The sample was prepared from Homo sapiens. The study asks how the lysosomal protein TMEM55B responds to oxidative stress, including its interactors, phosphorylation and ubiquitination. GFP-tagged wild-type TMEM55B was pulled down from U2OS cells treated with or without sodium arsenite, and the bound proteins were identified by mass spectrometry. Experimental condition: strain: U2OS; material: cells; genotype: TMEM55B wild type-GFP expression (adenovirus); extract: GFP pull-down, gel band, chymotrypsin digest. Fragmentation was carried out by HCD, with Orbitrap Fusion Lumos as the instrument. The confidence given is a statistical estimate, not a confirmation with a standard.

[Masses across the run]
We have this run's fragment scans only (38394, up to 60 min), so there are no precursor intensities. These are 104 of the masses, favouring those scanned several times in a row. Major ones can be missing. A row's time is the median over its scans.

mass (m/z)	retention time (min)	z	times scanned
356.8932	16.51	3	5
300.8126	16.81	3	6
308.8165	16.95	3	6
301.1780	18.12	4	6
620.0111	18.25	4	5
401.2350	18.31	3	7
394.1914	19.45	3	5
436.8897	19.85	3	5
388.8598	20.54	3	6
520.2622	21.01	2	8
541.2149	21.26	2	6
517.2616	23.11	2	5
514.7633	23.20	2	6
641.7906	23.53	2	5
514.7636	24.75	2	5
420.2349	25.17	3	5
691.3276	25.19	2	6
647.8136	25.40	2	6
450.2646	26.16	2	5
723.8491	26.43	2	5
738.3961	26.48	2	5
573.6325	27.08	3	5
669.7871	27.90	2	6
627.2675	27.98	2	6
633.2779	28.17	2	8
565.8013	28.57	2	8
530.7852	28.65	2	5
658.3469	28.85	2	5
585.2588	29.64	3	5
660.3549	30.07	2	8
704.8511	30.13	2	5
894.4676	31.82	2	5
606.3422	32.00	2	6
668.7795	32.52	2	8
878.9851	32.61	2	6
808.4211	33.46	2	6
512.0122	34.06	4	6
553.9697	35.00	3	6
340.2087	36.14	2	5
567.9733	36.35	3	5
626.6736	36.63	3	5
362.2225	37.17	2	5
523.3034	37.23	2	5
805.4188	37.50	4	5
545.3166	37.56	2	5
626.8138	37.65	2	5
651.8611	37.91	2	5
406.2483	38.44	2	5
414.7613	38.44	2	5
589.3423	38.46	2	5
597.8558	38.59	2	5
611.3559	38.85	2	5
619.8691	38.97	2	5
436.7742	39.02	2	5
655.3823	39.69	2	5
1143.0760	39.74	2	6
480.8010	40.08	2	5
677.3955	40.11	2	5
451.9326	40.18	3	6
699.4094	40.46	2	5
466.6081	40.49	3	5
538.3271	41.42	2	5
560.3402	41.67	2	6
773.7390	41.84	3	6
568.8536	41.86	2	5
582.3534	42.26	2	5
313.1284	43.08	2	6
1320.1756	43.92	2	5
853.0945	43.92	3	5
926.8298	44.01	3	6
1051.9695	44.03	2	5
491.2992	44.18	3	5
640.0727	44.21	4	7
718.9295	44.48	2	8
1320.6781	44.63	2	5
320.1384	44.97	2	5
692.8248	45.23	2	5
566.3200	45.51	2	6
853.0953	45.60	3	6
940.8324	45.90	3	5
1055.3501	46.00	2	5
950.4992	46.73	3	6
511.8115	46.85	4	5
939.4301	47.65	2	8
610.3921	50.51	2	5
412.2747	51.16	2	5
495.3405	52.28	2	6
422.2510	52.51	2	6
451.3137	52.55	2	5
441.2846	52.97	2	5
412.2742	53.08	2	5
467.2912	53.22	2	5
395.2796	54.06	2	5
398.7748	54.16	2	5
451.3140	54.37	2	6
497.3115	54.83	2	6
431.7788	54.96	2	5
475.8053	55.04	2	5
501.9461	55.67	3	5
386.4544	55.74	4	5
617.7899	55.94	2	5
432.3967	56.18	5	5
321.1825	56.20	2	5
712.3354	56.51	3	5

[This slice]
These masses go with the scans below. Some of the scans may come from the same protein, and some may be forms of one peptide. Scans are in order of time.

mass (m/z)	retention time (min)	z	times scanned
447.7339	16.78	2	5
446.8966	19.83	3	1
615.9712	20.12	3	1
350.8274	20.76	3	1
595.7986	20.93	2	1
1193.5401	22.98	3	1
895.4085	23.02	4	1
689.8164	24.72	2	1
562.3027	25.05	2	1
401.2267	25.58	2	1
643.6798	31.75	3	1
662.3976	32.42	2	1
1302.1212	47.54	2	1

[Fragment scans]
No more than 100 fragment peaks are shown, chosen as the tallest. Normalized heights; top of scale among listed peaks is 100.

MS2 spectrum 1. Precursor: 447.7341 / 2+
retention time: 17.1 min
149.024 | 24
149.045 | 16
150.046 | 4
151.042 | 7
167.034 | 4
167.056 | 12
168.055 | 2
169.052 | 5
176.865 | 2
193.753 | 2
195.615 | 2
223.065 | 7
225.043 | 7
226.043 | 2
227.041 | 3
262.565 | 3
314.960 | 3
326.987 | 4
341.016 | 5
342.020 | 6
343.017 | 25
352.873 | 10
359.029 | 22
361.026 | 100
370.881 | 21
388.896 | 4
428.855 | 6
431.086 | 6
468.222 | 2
What each peak is: nothing assigned
Proposed sequence: not identified

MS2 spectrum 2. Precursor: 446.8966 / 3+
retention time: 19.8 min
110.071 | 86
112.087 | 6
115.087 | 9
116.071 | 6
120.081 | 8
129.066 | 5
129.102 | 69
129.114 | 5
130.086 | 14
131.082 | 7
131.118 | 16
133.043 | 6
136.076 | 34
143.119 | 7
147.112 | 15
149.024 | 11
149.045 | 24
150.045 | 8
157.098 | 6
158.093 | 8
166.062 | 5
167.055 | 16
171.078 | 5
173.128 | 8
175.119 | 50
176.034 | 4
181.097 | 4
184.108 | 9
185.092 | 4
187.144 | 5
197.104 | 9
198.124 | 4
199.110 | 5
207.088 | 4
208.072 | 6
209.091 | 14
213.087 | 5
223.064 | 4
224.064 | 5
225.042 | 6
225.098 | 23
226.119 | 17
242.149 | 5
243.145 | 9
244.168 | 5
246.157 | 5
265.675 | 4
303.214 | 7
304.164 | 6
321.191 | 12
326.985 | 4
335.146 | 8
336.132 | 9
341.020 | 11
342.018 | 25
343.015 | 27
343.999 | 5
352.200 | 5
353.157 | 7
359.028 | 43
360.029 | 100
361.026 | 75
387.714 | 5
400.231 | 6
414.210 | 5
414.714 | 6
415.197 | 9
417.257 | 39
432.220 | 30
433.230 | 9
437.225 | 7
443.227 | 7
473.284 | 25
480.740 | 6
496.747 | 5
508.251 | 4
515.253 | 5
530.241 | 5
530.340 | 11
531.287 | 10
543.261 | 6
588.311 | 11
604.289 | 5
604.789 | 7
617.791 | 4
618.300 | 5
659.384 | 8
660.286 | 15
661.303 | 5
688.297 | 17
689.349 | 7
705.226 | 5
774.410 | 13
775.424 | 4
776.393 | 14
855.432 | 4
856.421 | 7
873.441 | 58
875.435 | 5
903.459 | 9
What each peak is:
175.119,y1 +R
246.157,y2 +A
473.284,y5 +GGL
588.311,y6 +D
689.349,y7 +T
776.393,y8 +S
873.441,y9 +P
437.225,y9^2
242.149,b2 +LQ
158.093,y1-NH3
855.432,y9-H2O
856.421,y9-NH3
496.747,y10-H2O^2
604.289,y12-H2O^2
604.789,y12-NH3^2
335.146,int. QSH-H2O
353.157,int. QSH
110.071,immonium H
112.087,immonium R-NH3
129.114,immonium R
Proposed sequence: LQSHPSTDGGLAR
Estimated probability: 0.99

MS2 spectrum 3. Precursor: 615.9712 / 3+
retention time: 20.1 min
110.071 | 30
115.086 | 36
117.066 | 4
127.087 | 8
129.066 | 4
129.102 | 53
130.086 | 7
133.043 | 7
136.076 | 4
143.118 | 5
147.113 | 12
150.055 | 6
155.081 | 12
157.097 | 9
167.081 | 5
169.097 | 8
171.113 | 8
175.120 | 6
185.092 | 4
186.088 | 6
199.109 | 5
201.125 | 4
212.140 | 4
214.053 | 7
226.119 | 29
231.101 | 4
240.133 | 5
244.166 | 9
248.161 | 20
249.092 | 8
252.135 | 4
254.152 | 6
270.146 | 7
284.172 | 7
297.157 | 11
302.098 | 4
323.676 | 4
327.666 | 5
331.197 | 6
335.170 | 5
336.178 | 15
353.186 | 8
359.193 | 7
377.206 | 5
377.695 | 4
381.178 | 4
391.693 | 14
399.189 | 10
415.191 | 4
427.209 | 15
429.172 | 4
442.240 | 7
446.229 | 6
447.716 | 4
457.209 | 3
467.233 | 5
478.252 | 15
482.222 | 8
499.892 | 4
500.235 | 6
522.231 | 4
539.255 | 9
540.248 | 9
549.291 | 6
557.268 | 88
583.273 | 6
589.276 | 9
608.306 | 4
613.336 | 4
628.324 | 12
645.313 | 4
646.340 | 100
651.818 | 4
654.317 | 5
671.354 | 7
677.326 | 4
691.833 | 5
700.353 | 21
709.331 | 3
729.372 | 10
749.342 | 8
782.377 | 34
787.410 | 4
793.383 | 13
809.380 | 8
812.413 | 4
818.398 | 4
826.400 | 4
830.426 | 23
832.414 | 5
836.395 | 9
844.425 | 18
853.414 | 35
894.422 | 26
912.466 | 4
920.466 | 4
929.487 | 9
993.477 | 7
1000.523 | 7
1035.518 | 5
What each peak is:
147.113,y1 +K
248.161,y2 +T
377.206,y3 +E
478.252,y4 +T
549.291,y5 +A
646.340,y6 +P
323.676,y6^2
793.383,y7 +M[Oxidation]
894.422,y8 +T
447.716,y8^2
993.477,y9 +V
645.313,y12^2 +PQA
442.240,b4
557.268,b5 +D
654.317,b6 +P
327.666,b6^2
782.377,b7 +Q
391.693,b7^2
853.414,b8 +A
427.209,b8^2
129.102,y1-H2O
130.086,y1-NH3
359.193,y3-H2O
628.324,y6-H2O
729.372,y7-CH4SO
830.426,y8-CH4SO
929.487,y9-CH4SO
240.133,b2-NH3
539.255,b5-H2O
540.248,b5-NH3
836.395,b8-NH3
1035.518,b10-H2O
143.118,int. AV-CO
169.097,int. PA
171.113,int. AV
186.088,int. NA
201.125,int. VT
226.119,int. PQ
249.092,int. TM[Oxidation]
252.135,int. PAT-H2O
270.146,int. PAT
297.157,int. PQA
399.189,int. PATE
429.172,int. QNAD
500.235,int. PATET
Proposed sequence: KQNADPQAVTM[Oxidation]PATETK
Estimated probability: 0.99

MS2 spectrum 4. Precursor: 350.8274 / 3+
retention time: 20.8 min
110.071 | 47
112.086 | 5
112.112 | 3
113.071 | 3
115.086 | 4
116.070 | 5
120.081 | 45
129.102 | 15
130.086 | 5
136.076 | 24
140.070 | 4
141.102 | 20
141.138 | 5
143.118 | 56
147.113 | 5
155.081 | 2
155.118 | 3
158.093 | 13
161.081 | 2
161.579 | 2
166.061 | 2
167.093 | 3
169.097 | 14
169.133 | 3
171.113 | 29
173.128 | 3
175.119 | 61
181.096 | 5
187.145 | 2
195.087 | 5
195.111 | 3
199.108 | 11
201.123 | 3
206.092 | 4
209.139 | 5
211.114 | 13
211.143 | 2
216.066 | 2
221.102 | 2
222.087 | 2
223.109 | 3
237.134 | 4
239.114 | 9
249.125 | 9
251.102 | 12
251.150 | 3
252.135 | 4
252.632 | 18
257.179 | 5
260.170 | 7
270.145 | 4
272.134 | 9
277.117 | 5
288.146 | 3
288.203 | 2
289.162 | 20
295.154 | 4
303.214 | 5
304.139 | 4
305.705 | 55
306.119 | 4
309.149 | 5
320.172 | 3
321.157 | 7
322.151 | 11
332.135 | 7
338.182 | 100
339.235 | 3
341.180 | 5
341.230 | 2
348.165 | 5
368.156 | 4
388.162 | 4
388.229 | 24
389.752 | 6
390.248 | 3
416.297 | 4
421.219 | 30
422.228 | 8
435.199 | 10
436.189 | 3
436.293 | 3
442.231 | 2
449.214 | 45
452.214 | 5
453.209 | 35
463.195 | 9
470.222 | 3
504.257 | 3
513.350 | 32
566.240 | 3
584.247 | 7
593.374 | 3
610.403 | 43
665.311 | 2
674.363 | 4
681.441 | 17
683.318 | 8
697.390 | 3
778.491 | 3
What each peak is:
175.119,y1 +R
338.182,y2 +Y
453.209,y3 +D
584.247,y4 +M
683.318,y5 +V
368.156,b3 +ETH
158.093,y1-NH3
320.172,y2-H2O
321.157,y2-NH3
161.081,y2-NH3^2
435.199,y3-H2O
566.240,y4-H2O
665.311,y5-H2O
452.214,y7-H2O^2
449.214,b4-H2O
110.071,immonium H
112.086,immonium R-NH3
136.076,immonium Y
Proposed sequence: ETHVMDYR
Estimated probability: 0.90

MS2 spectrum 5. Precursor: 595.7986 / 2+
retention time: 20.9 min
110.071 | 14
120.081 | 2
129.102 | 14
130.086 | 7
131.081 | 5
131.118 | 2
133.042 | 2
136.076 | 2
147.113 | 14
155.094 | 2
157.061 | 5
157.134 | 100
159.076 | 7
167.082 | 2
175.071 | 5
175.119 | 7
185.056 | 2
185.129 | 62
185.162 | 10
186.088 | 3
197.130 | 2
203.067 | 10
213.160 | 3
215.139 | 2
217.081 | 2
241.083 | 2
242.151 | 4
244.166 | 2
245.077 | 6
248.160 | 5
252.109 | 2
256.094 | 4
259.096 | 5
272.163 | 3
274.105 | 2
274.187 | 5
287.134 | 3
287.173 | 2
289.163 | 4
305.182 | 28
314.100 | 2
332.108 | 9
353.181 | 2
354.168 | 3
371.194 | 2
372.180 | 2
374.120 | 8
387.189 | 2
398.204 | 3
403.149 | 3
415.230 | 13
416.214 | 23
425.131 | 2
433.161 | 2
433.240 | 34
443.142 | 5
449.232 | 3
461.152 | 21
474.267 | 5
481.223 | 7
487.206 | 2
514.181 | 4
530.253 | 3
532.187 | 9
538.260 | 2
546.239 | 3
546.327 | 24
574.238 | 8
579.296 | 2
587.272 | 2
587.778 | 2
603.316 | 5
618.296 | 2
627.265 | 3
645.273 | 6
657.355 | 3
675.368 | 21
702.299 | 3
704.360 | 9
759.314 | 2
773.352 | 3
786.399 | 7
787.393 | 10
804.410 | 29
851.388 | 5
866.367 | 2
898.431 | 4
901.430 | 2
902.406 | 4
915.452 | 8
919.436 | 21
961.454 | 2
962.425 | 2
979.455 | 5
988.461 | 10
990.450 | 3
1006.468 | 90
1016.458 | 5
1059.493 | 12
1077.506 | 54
What each peak is:
147.113,y1 +K
248.160,y2 +T
305.182,y3 +G
433.240,y4 +Q
546.327,y5 +I
675.368,y6 +E
804.410,y7 +E
919.436,y8 +D
1006.468,y9 +S
1077.506,y10 +A
185.129,b2 +IA
272.163,b3 +S
387.189,b4 +D
645.273,b6 +EE
129.102,y1-H2O
130.086,y1-NH3
287.173,y3-H2O
415.230,y4-H2O
416.214,y4-NH3
657.355,y6-H2O
786.399,y7-H2O
901.430,y8-H2O
902.406,y8-NH3
988.461,y9-H2O
1059.493,y10-H2O
530.253,y10-H2O^2
627.265,b6-H2O
157.134,a2
244.166,a3
131.081,int. AS-CO
159.076,int. AS
175.071,int. SD-CO
185.056,int. SD-H2O
186.088,int. QG
203.067,int. SD
217.081,int. DE-CO
242.151,int. IQ
245.077,int. DE
256.094,int. ASD-H2O
274.105,int. ASD
287.134,int. QGT
314.100,int. SDE-H2O
332.108,int. SDE
353.181,int. EIQ-H2O
371.194,int. EIQ
374.120,int. DEE
403.149,int. ASDE
461.152,int. SDEE
487.206,int. DEEI
Proposed sequence: IASDEEIQGTK
Estimated probability: 0.99

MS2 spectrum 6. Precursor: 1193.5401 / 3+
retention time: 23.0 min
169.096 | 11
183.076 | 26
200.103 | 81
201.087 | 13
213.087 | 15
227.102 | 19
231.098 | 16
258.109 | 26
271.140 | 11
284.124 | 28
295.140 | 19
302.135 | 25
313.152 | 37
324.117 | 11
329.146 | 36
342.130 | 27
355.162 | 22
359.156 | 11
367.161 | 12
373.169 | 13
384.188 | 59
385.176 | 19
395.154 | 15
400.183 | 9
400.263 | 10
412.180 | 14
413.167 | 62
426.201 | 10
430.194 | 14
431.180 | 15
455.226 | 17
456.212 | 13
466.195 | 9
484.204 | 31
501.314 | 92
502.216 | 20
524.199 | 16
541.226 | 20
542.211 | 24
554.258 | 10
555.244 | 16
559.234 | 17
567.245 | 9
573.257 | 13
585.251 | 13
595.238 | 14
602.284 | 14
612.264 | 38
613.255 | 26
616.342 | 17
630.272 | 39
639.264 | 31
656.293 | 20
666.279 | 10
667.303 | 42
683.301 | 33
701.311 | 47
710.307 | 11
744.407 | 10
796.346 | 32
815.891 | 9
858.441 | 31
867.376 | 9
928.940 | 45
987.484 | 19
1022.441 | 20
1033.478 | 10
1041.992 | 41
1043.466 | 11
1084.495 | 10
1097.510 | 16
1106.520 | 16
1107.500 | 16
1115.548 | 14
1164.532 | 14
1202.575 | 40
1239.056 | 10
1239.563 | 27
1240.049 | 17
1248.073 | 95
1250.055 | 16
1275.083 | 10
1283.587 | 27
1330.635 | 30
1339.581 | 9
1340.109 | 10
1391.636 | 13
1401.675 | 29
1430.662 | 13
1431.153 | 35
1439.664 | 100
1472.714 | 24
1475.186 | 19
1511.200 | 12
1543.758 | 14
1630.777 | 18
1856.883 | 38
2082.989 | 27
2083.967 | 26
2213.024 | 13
What each peak is:
400.263,y3 +RPK
501.314,y4 +T
616.342,y5 +D
744.407,y6 +Q
858.441,y7 +N
987.484,y8 +E
1115.548,y9 +Q
1202.575,y10 +S
1330.635,y11 +Q
1401.675,y12 +A
1472.714,y13 +A
1543.758,y14 +A
1630.777,y15 +S
815.891,y15^2
1856.883,y17 +PE
928.940,y17^2
2082.989,y19 +PE
1041.992,y19^2
1106.520,y20^2 +E
1248.073,y23^2 +PAD
1283.587,y24^2 +A
1439.664,y27^2 +PSQ
1475.186,y28^2 +A
200.103,b2 +AQ
329.146,b3 +E
430.194,b4 +T
559.234,b5 +E
630.272,b6 +A
701.311,b7 +A
1084.495,b11
1033.478,y19-NH3^2
1097.510,y20-H2O^2
1239.056,y23-H2O^2
1239.563,y23-NH3^2
1275.083,y24-NH3^2
1430.662,y27-H2O^2
1431.153,y27-NH3^2
183.076,b2-NH3
412.180,b4-H2O
413.167,b4-NH3
541.226,b5-H2O
542.211,b5-NH3
612.264,b6-H2O
613.255,b6-NH3
683.301,b7-H2O
867.376,b9-H2O
1164.532,b12-NH3
169.096,int. AP
201.087,int. EA
213.087,int. ET-H2O
227.102,int. EP
231.098,int. ET
258.109,int. QE
271.140,int. AAQ
284.124,int. PAD
295.140,int. PSQ-H2O
302.135,int. TEA
313.152,int. PSQ
324.117,int. DEP-H2O
342.130,int. DEP
355.162,int. APAD
359.156,int. QET
384.188,int. APSQ
431.180,int. ETEA
456.212,int. PESAA
639.264,int. PADEPE
Proposed sequence: AQETEAAPSQAPADEPEPESAAAQSQENQDTRPK
Estimated probability: 0.99

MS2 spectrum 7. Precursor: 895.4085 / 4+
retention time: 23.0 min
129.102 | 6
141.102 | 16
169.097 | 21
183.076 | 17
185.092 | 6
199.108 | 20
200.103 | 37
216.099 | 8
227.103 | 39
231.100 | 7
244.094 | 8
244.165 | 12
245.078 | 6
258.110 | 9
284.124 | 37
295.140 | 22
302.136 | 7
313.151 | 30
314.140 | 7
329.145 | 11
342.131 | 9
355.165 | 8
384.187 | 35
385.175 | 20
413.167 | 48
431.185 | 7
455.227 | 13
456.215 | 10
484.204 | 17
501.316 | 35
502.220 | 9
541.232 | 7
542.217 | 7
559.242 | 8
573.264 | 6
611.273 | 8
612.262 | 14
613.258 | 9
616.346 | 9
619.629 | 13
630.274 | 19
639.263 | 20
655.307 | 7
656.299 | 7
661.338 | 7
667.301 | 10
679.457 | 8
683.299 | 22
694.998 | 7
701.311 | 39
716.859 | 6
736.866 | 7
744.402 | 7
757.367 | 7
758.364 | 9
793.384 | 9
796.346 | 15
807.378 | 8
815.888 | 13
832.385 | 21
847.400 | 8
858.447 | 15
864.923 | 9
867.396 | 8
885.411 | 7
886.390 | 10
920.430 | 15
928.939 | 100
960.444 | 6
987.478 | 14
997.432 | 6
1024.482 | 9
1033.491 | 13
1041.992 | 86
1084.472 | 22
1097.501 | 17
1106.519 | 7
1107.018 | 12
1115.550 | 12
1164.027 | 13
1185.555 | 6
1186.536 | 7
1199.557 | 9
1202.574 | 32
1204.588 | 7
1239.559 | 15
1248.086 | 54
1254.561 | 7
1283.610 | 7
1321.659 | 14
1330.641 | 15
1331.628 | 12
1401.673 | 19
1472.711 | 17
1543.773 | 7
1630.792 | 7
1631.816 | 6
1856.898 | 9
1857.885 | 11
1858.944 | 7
The same neutral mass as scan 6, in a different charge state and at about the same time. Shared peaks include that scan's y15, y15^2, y17, y17^2, y19^2, y20^2, y23^2 and y24^2.
What each peak is:
244.165,y2 +PK
501.316,y4 +TR
616.346,y5 +D
744.402,y6 +Q
858.447,y7 +N
987.478,y8 +E
1115.550,y9 +Q
1202.574,y10 +S
1330.641,y11 +Q
1401.673,y12 +A
1472.711,y13 +A
736.866,y13^2
1543.773,y14 +A
1630.792,y15 +S
815.888,y15^2
1856.898,y17 +PE
928.939,y17^2
619.629,y17^3
1041.992,y19^2 +PE
694.998,y19^3
1106.519,y20^2 +E
1164.027,y21^2 +D
1199.557,y22^2 +A
1248.086,y23^2 +P
832.385,y23^3
1283.610,y24^2 +A
200.103,b2 +AQ
329.145,b3 +E
559.242,b5 +TE
630.274,b6 +A
701.311,b7 +A
885.411,b9 +PS
1084.472,b11 +QA
129.102,y1-H2O
1185.555,y10-NH3
807.378,y15-NH3^2
920.430,y17-NH3^2
1033.491,y19-NH3^2
1097.501,y20-H2O^2
1239.559,y23-NH3^2
183.076,b2-NH3
413.167,b4-NH3
541.232,b5-H2O
542.217,b5-NH3
612.262,b6-H2O
613.258,b6-NH3
683.299,b7-H2O
867.396,b9-H2O
141.102,int. AP-CO
169.097,int. AP
185.092,int. PS
199.108,int. EP-CO
216.099,int. SQ
227.103,int. EP
231.100,int. ET
244.094,int. EN
245.078,int. DE
258.110,int. QE
284.124,int. PAD
295.140,int. PSQ-H2O
302.136,int. TEA
313.151,int. PSQ
342.131,int. DEP
355.165,int. APAD
384.187,int. APSQ
385.175,int. PESA
611.273,int. PEPESA
639.263,int. PADEPE
1107.018,y20^2 isotope
Proposed sequence: AQETEAAPSQAPADEPEPESAAAQSQENQDTRPK
Estimated probability: 0.99

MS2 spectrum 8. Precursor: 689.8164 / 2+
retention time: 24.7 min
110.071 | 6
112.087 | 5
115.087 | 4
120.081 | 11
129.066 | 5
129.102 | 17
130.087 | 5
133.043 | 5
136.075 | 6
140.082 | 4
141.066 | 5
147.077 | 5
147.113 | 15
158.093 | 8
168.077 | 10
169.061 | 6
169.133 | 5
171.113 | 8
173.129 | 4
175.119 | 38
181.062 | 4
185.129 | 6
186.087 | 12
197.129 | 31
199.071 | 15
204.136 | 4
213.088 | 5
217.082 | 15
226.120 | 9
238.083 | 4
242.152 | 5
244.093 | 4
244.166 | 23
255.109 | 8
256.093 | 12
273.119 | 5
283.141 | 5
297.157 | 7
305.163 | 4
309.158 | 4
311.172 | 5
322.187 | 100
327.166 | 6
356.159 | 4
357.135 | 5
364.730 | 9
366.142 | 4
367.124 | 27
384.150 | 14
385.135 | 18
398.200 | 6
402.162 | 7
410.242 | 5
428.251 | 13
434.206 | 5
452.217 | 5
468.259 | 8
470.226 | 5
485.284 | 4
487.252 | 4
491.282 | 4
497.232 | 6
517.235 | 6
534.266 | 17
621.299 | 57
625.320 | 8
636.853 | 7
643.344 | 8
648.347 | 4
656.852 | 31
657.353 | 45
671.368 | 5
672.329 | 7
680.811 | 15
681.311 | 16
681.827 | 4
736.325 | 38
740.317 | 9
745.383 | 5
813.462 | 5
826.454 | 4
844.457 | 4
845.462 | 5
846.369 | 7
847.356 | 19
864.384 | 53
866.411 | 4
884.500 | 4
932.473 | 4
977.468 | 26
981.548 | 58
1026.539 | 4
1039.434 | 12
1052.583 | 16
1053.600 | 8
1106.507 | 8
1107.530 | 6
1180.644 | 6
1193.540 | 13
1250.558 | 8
What each peak is:
175.119,y1 +R
322.187,y2 +F
534.266,y4 +PD
621.299,y5 +S
736.325,y6 +D
864.384,y7 +Q
977.468,y8 +I
1106.507,y9 +E
1193.540,y10 +S
1250.558,y11 +G
186.087,b2 +QG
273.119,b3 +S
402.162,b4 +E
305.163,y2-NH3
517.235,y4-NH3
846.369,y7-H2O
847.356,y7-NH3
168.077,b2-H2O
169.061,b2-NH3
255.109,b3-H2O
256.093,b3-NH3
384.150,b4-H2O
385.135,b4-NH3
497.232,b5-H2O
740.317,b7-H2O
1039.434,b10-H2O
158.093,a2
680.811,prec-H2O^2
199.071,int. SE-H2O
213.088,int. PD
217.082,int. SE
242.152,int. IQ
244.093,int. QD
112.087,immonium R-NH3
120.081,immonium F
681.311,prec-H2O^2 isotope
Proposed sequence: QGSEIQDSPDFR
Estimated probability: 0.99

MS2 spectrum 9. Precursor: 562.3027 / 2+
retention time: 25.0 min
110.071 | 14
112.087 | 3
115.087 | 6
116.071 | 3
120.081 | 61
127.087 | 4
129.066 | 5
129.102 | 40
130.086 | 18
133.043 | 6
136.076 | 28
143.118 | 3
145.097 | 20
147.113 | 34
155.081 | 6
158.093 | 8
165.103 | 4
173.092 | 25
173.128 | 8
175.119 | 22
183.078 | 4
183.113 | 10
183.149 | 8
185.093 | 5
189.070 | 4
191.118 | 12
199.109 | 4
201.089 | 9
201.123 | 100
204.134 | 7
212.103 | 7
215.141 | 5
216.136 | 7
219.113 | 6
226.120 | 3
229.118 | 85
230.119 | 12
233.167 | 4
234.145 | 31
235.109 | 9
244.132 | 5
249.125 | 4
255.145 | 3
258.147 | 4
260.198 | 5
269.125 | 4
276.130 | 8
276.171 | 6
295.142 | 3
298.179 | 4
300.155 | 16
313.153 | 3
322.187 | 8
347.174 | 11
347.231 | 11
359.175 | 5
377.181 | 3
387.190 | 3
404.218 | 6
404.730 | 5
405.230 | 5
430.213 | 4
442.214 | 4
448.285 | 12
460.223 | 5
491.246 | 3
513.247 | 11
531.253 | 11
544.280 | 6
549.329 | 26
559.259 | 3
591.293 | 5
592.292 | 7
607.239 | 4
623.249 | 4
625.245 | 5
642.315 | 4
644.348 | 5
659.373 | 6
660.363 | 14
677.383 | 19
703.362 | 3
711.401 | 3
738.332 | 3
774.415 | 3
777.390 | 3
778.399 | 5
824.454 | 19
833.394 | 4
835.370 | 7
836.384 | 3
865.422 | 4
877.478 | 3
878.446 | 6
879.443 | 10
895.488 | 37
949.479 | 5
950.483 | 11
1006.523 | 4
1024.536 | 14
What each peak is:
147.113,y1 +K
234.145,y2 +S
347.231,y3 +I
448.285,y4 +T
549.329,y5 +T
677.383,y6 +Q
824.454,y7 +F
895.488,y8 +A
1024.536,y9 +E
229.118,b2 +VE
300.155,b3 +A
777.390,b7
129.102,y1-H2O
130.086,y1-NH3
216.136,y2-H2O
659.373,y6-H2O
660.363,y6-NH3
404.218,y7-NH3^2
877.478,y8-H2O
1006.523,y9-H2O
201.123,a2
173.092,int. EA-CO
183.078,int. EA-H2O
191.118,int. AF-CO
201.089,int. EA
215.141,int. TI
219.113,int. AF
347.174,int. AFQ
359.175,int. FQT-H2O
377.181,int. FQT
120.081,immonium F
Proposed sequence: VEAFQTTISK
Estimated probability: 0.99

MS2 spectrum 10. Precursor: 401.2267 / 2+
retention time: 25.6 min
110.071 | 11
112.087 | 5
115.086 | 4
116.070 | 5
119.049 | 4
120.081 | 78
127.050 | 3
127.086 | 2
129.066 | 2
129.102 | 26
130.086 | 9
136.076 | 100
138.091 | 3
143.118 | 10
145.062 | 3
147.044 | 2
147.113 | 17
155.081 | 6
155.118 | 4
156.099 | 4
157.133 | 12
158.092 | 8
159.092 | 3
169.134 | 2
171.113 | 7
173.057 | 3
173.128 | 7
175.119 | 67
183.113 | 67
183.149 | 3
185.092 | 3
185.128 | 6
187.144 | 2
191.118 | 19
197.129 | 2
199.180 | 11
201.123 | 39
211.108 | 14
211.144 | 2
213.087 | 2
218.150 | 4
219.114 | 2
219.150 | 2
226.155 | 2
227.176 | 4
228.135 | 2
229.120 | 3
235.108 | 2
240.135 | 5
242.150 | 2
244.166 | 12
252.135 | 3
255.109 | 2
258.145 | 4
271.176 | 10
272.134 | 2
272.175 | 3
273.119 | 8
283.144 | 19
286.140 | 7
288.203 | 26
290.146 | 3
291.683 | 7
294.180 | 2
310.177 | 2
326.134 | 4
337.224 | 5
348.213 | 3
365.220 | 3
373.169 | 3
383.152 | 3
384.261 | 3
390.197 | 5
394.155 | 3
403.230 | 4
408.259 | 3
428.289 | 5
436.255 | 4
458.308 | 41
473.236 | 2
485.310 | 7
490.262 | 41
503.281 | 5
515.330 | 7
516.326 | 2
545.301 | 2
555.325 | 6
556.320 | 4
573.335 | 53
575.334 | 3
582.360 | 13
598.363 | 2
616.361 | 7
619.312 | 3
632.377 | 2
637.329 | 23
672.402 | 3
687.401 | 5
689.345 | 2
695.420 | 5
What each peak is:
175.119,y1 +R
288.203,y2 +L
458.308,y4 +GL
573.335,y5 +D
672.402,y6 +V
229.120,b2 +EV
158.092,y1-NH3
271.176,y2-NH3
384.261,y3-NH3
555.325,y5-H2O
211.108,b2-H2O
326.134,b3-H2O
383.152,b4-H2O
201.123,a2
286.140,int. DGL
112.087,immonium R-NH3
Proposed sequence: EVDGLLR
Estimated probability: 0.80

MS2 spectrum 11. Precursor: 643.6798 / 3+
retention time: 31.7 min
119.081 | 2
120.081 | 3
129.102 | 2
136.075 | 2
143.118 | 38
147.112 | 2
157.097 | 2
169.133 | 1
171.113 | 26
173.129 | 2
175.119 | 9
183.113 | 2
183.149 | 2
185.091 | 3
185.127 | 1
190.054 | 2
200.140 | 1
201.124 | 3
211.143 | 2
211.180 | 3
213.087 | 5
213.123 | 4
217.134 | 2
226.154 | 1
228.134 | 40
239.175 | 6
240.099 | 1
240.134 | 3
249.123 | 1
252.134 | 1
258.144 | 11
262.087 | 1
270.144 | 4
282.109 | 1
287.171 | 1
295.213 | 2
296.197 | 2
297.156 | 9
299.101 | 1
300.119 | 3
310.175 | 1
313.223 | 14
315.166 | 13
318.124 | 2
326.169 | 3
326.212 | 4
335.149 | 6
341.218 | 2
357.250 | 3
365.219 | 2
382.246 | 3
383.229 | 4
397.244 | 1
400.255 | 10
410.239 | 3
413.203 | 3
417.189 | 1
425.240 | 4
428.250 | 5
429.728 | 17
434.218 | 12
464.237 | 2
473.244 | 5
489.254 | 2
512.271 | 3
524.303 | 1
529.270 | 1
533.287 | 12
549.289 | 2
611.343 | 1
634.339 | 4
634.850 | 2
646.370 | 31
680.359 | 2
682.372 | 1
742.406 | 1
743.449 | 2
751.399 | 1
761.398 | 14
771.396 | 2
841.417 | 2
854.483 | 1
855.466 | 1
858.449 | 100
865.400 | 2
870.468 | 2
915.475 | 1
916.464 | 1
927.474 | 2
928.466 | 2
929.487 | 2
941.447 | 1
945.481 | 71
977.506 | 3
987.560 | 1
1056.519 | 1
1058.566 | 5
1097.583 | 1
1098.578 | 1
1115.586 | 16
What each peak is: nothing assigned
Proposed sequence: no confident match

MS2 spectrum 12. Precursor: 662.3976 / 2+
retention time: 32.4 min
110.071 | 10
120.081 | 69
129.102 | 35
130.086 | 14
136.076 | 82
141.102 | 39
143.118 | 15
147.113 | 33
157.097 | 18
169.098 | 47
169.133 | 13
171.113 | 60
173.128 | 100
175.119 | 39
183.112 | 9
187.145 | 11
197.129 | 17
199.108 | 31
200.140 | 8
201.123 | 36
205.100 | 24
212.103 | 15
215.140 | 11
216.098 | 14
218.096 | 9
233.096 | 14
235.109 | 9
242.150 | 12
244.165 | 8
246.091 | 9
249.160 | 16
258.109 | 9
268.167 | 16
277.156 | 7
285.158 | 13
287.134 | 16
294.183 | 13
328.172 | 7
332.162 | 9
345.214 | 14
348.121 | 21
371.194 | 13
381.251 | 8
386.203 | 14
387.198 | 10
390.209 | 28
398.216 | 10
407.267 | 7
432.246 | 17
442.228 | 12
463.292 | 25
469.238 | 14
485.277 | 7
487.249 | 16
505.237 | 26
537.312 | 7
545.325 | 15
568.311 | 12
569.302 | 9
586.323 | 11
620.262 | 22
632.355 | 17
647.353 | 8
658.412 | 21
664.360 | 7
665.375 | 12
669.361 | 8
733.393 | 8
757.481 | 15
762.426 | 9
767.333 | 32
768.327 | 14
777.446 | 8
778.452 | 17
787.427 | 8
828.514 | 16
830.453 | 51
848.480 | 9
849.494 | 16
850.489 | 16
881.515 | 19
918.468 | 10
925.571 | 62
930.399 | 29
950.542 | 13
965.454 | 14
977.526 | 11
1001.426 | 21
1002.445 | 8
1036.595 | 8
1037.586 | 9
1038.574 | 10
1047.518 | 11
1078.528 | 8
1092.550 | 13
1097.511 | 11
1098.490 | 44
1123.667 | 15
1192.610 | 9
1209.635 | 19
What each peak is:
147.113,y1 +K
345.214,y3 +PT
432.246,y4 +S
545.325,y5 +L
658.412,y6 +L
757.481,y7 +V
828.514,y8 +A
925.571,y9 +P
463.292,y9^2
1123.667,y11 +PT
201.123,b2 +SL
129.102,y1-H2O
130.086,y1-NH3
183.112,b2-H2O
173.128,a2
268.167,int. PAV
381.251,int. PAVL
Proposed sequence: SLPTPAVLLSPTK
Estimated probability: 0.99
Likely also present: TVTNAVVTVPAYFNDSQR (3+), giving y1 175.119, y3 390.209, b5 487.249, y4 505.237, b6 586.323

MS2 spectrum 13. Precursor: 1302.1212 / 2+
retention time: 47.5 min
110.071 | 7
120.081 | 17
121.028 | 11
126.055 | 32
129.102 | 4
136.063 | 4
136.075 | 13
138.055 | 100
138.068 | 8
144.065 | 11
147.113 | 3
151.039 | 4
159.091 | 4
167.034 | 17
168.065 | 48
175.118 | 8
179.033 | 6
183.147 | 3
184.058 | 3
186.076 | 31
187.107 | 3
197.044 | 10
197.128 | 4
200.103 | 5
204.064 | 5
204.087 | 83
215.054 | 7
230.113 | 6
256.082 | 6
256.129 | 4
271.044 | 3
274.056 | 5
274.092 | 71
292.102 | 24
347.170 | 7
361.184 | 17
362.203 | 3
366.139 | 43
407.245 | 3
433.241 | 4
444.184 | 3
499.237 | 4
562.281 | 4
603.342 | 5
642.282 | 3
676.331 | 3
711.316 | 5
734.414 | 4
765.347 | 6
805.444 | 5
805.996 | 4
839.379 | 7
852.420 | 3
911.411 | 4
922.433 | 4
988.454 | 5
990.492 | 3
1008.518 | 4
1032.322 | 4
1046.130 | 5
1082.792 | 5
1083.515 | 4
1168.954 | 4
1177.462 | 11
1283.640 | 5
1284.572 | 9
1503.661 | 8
What each peak is: nothing assigned
Proposed sequence: not identified

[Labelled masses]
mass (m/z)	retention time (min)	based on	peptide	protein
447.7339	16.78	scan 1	unknown	-
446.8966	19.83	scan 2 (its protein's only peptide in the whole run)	LQSHPSTDGGLAR	GLI2 (rests on one peptide)
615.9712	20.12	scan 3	KQNADPQAVTM[Oxidation]PATETK	MAGED2
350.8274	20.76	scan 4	ETHVMDYR	PSME2
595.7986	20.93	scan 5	IASDEEIQGTK	PALLD
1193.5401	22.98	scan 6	AQETEAAPSQAPADEPEPESAAAQSQENQDTRPK	MAGED2
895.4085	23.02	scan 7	AQETEAAPSQAPADEPEPESAAAQSQENQDTRPK	MAGED2
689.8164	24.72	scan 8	QGSEIQDSPDFR	PALLD
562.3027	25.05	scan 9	VEAFQTTISK	PSME2
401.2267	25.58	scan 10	EVDGLLR (uncertain)	-
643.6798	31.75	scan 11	unknown	-
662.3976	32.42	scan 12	SLPTPAVLLSPTK	PALLD
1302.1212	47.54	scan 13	unknown	-

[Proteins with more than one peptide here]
- Scans 3, 6 and 7: 2 peptides of Melanoma-associated antigen D2 (MAGED2, Q9UNF1). These scans cover residues 108-124 and 138-171 of its 606 residues.
- Scans 4 and 9: 2 peptides of Proteasome activator complex subunit 2 (PSME2, Q9UL46). These scans cover residues 157-166 and 181-188 of its 239 residues.
- Scans 5, 8 and 12: 3 peptides of Palladin (PALLD, Q8WX93). These scans cover residues 477-488, 632-644 and 891-901 of its 1383 residues.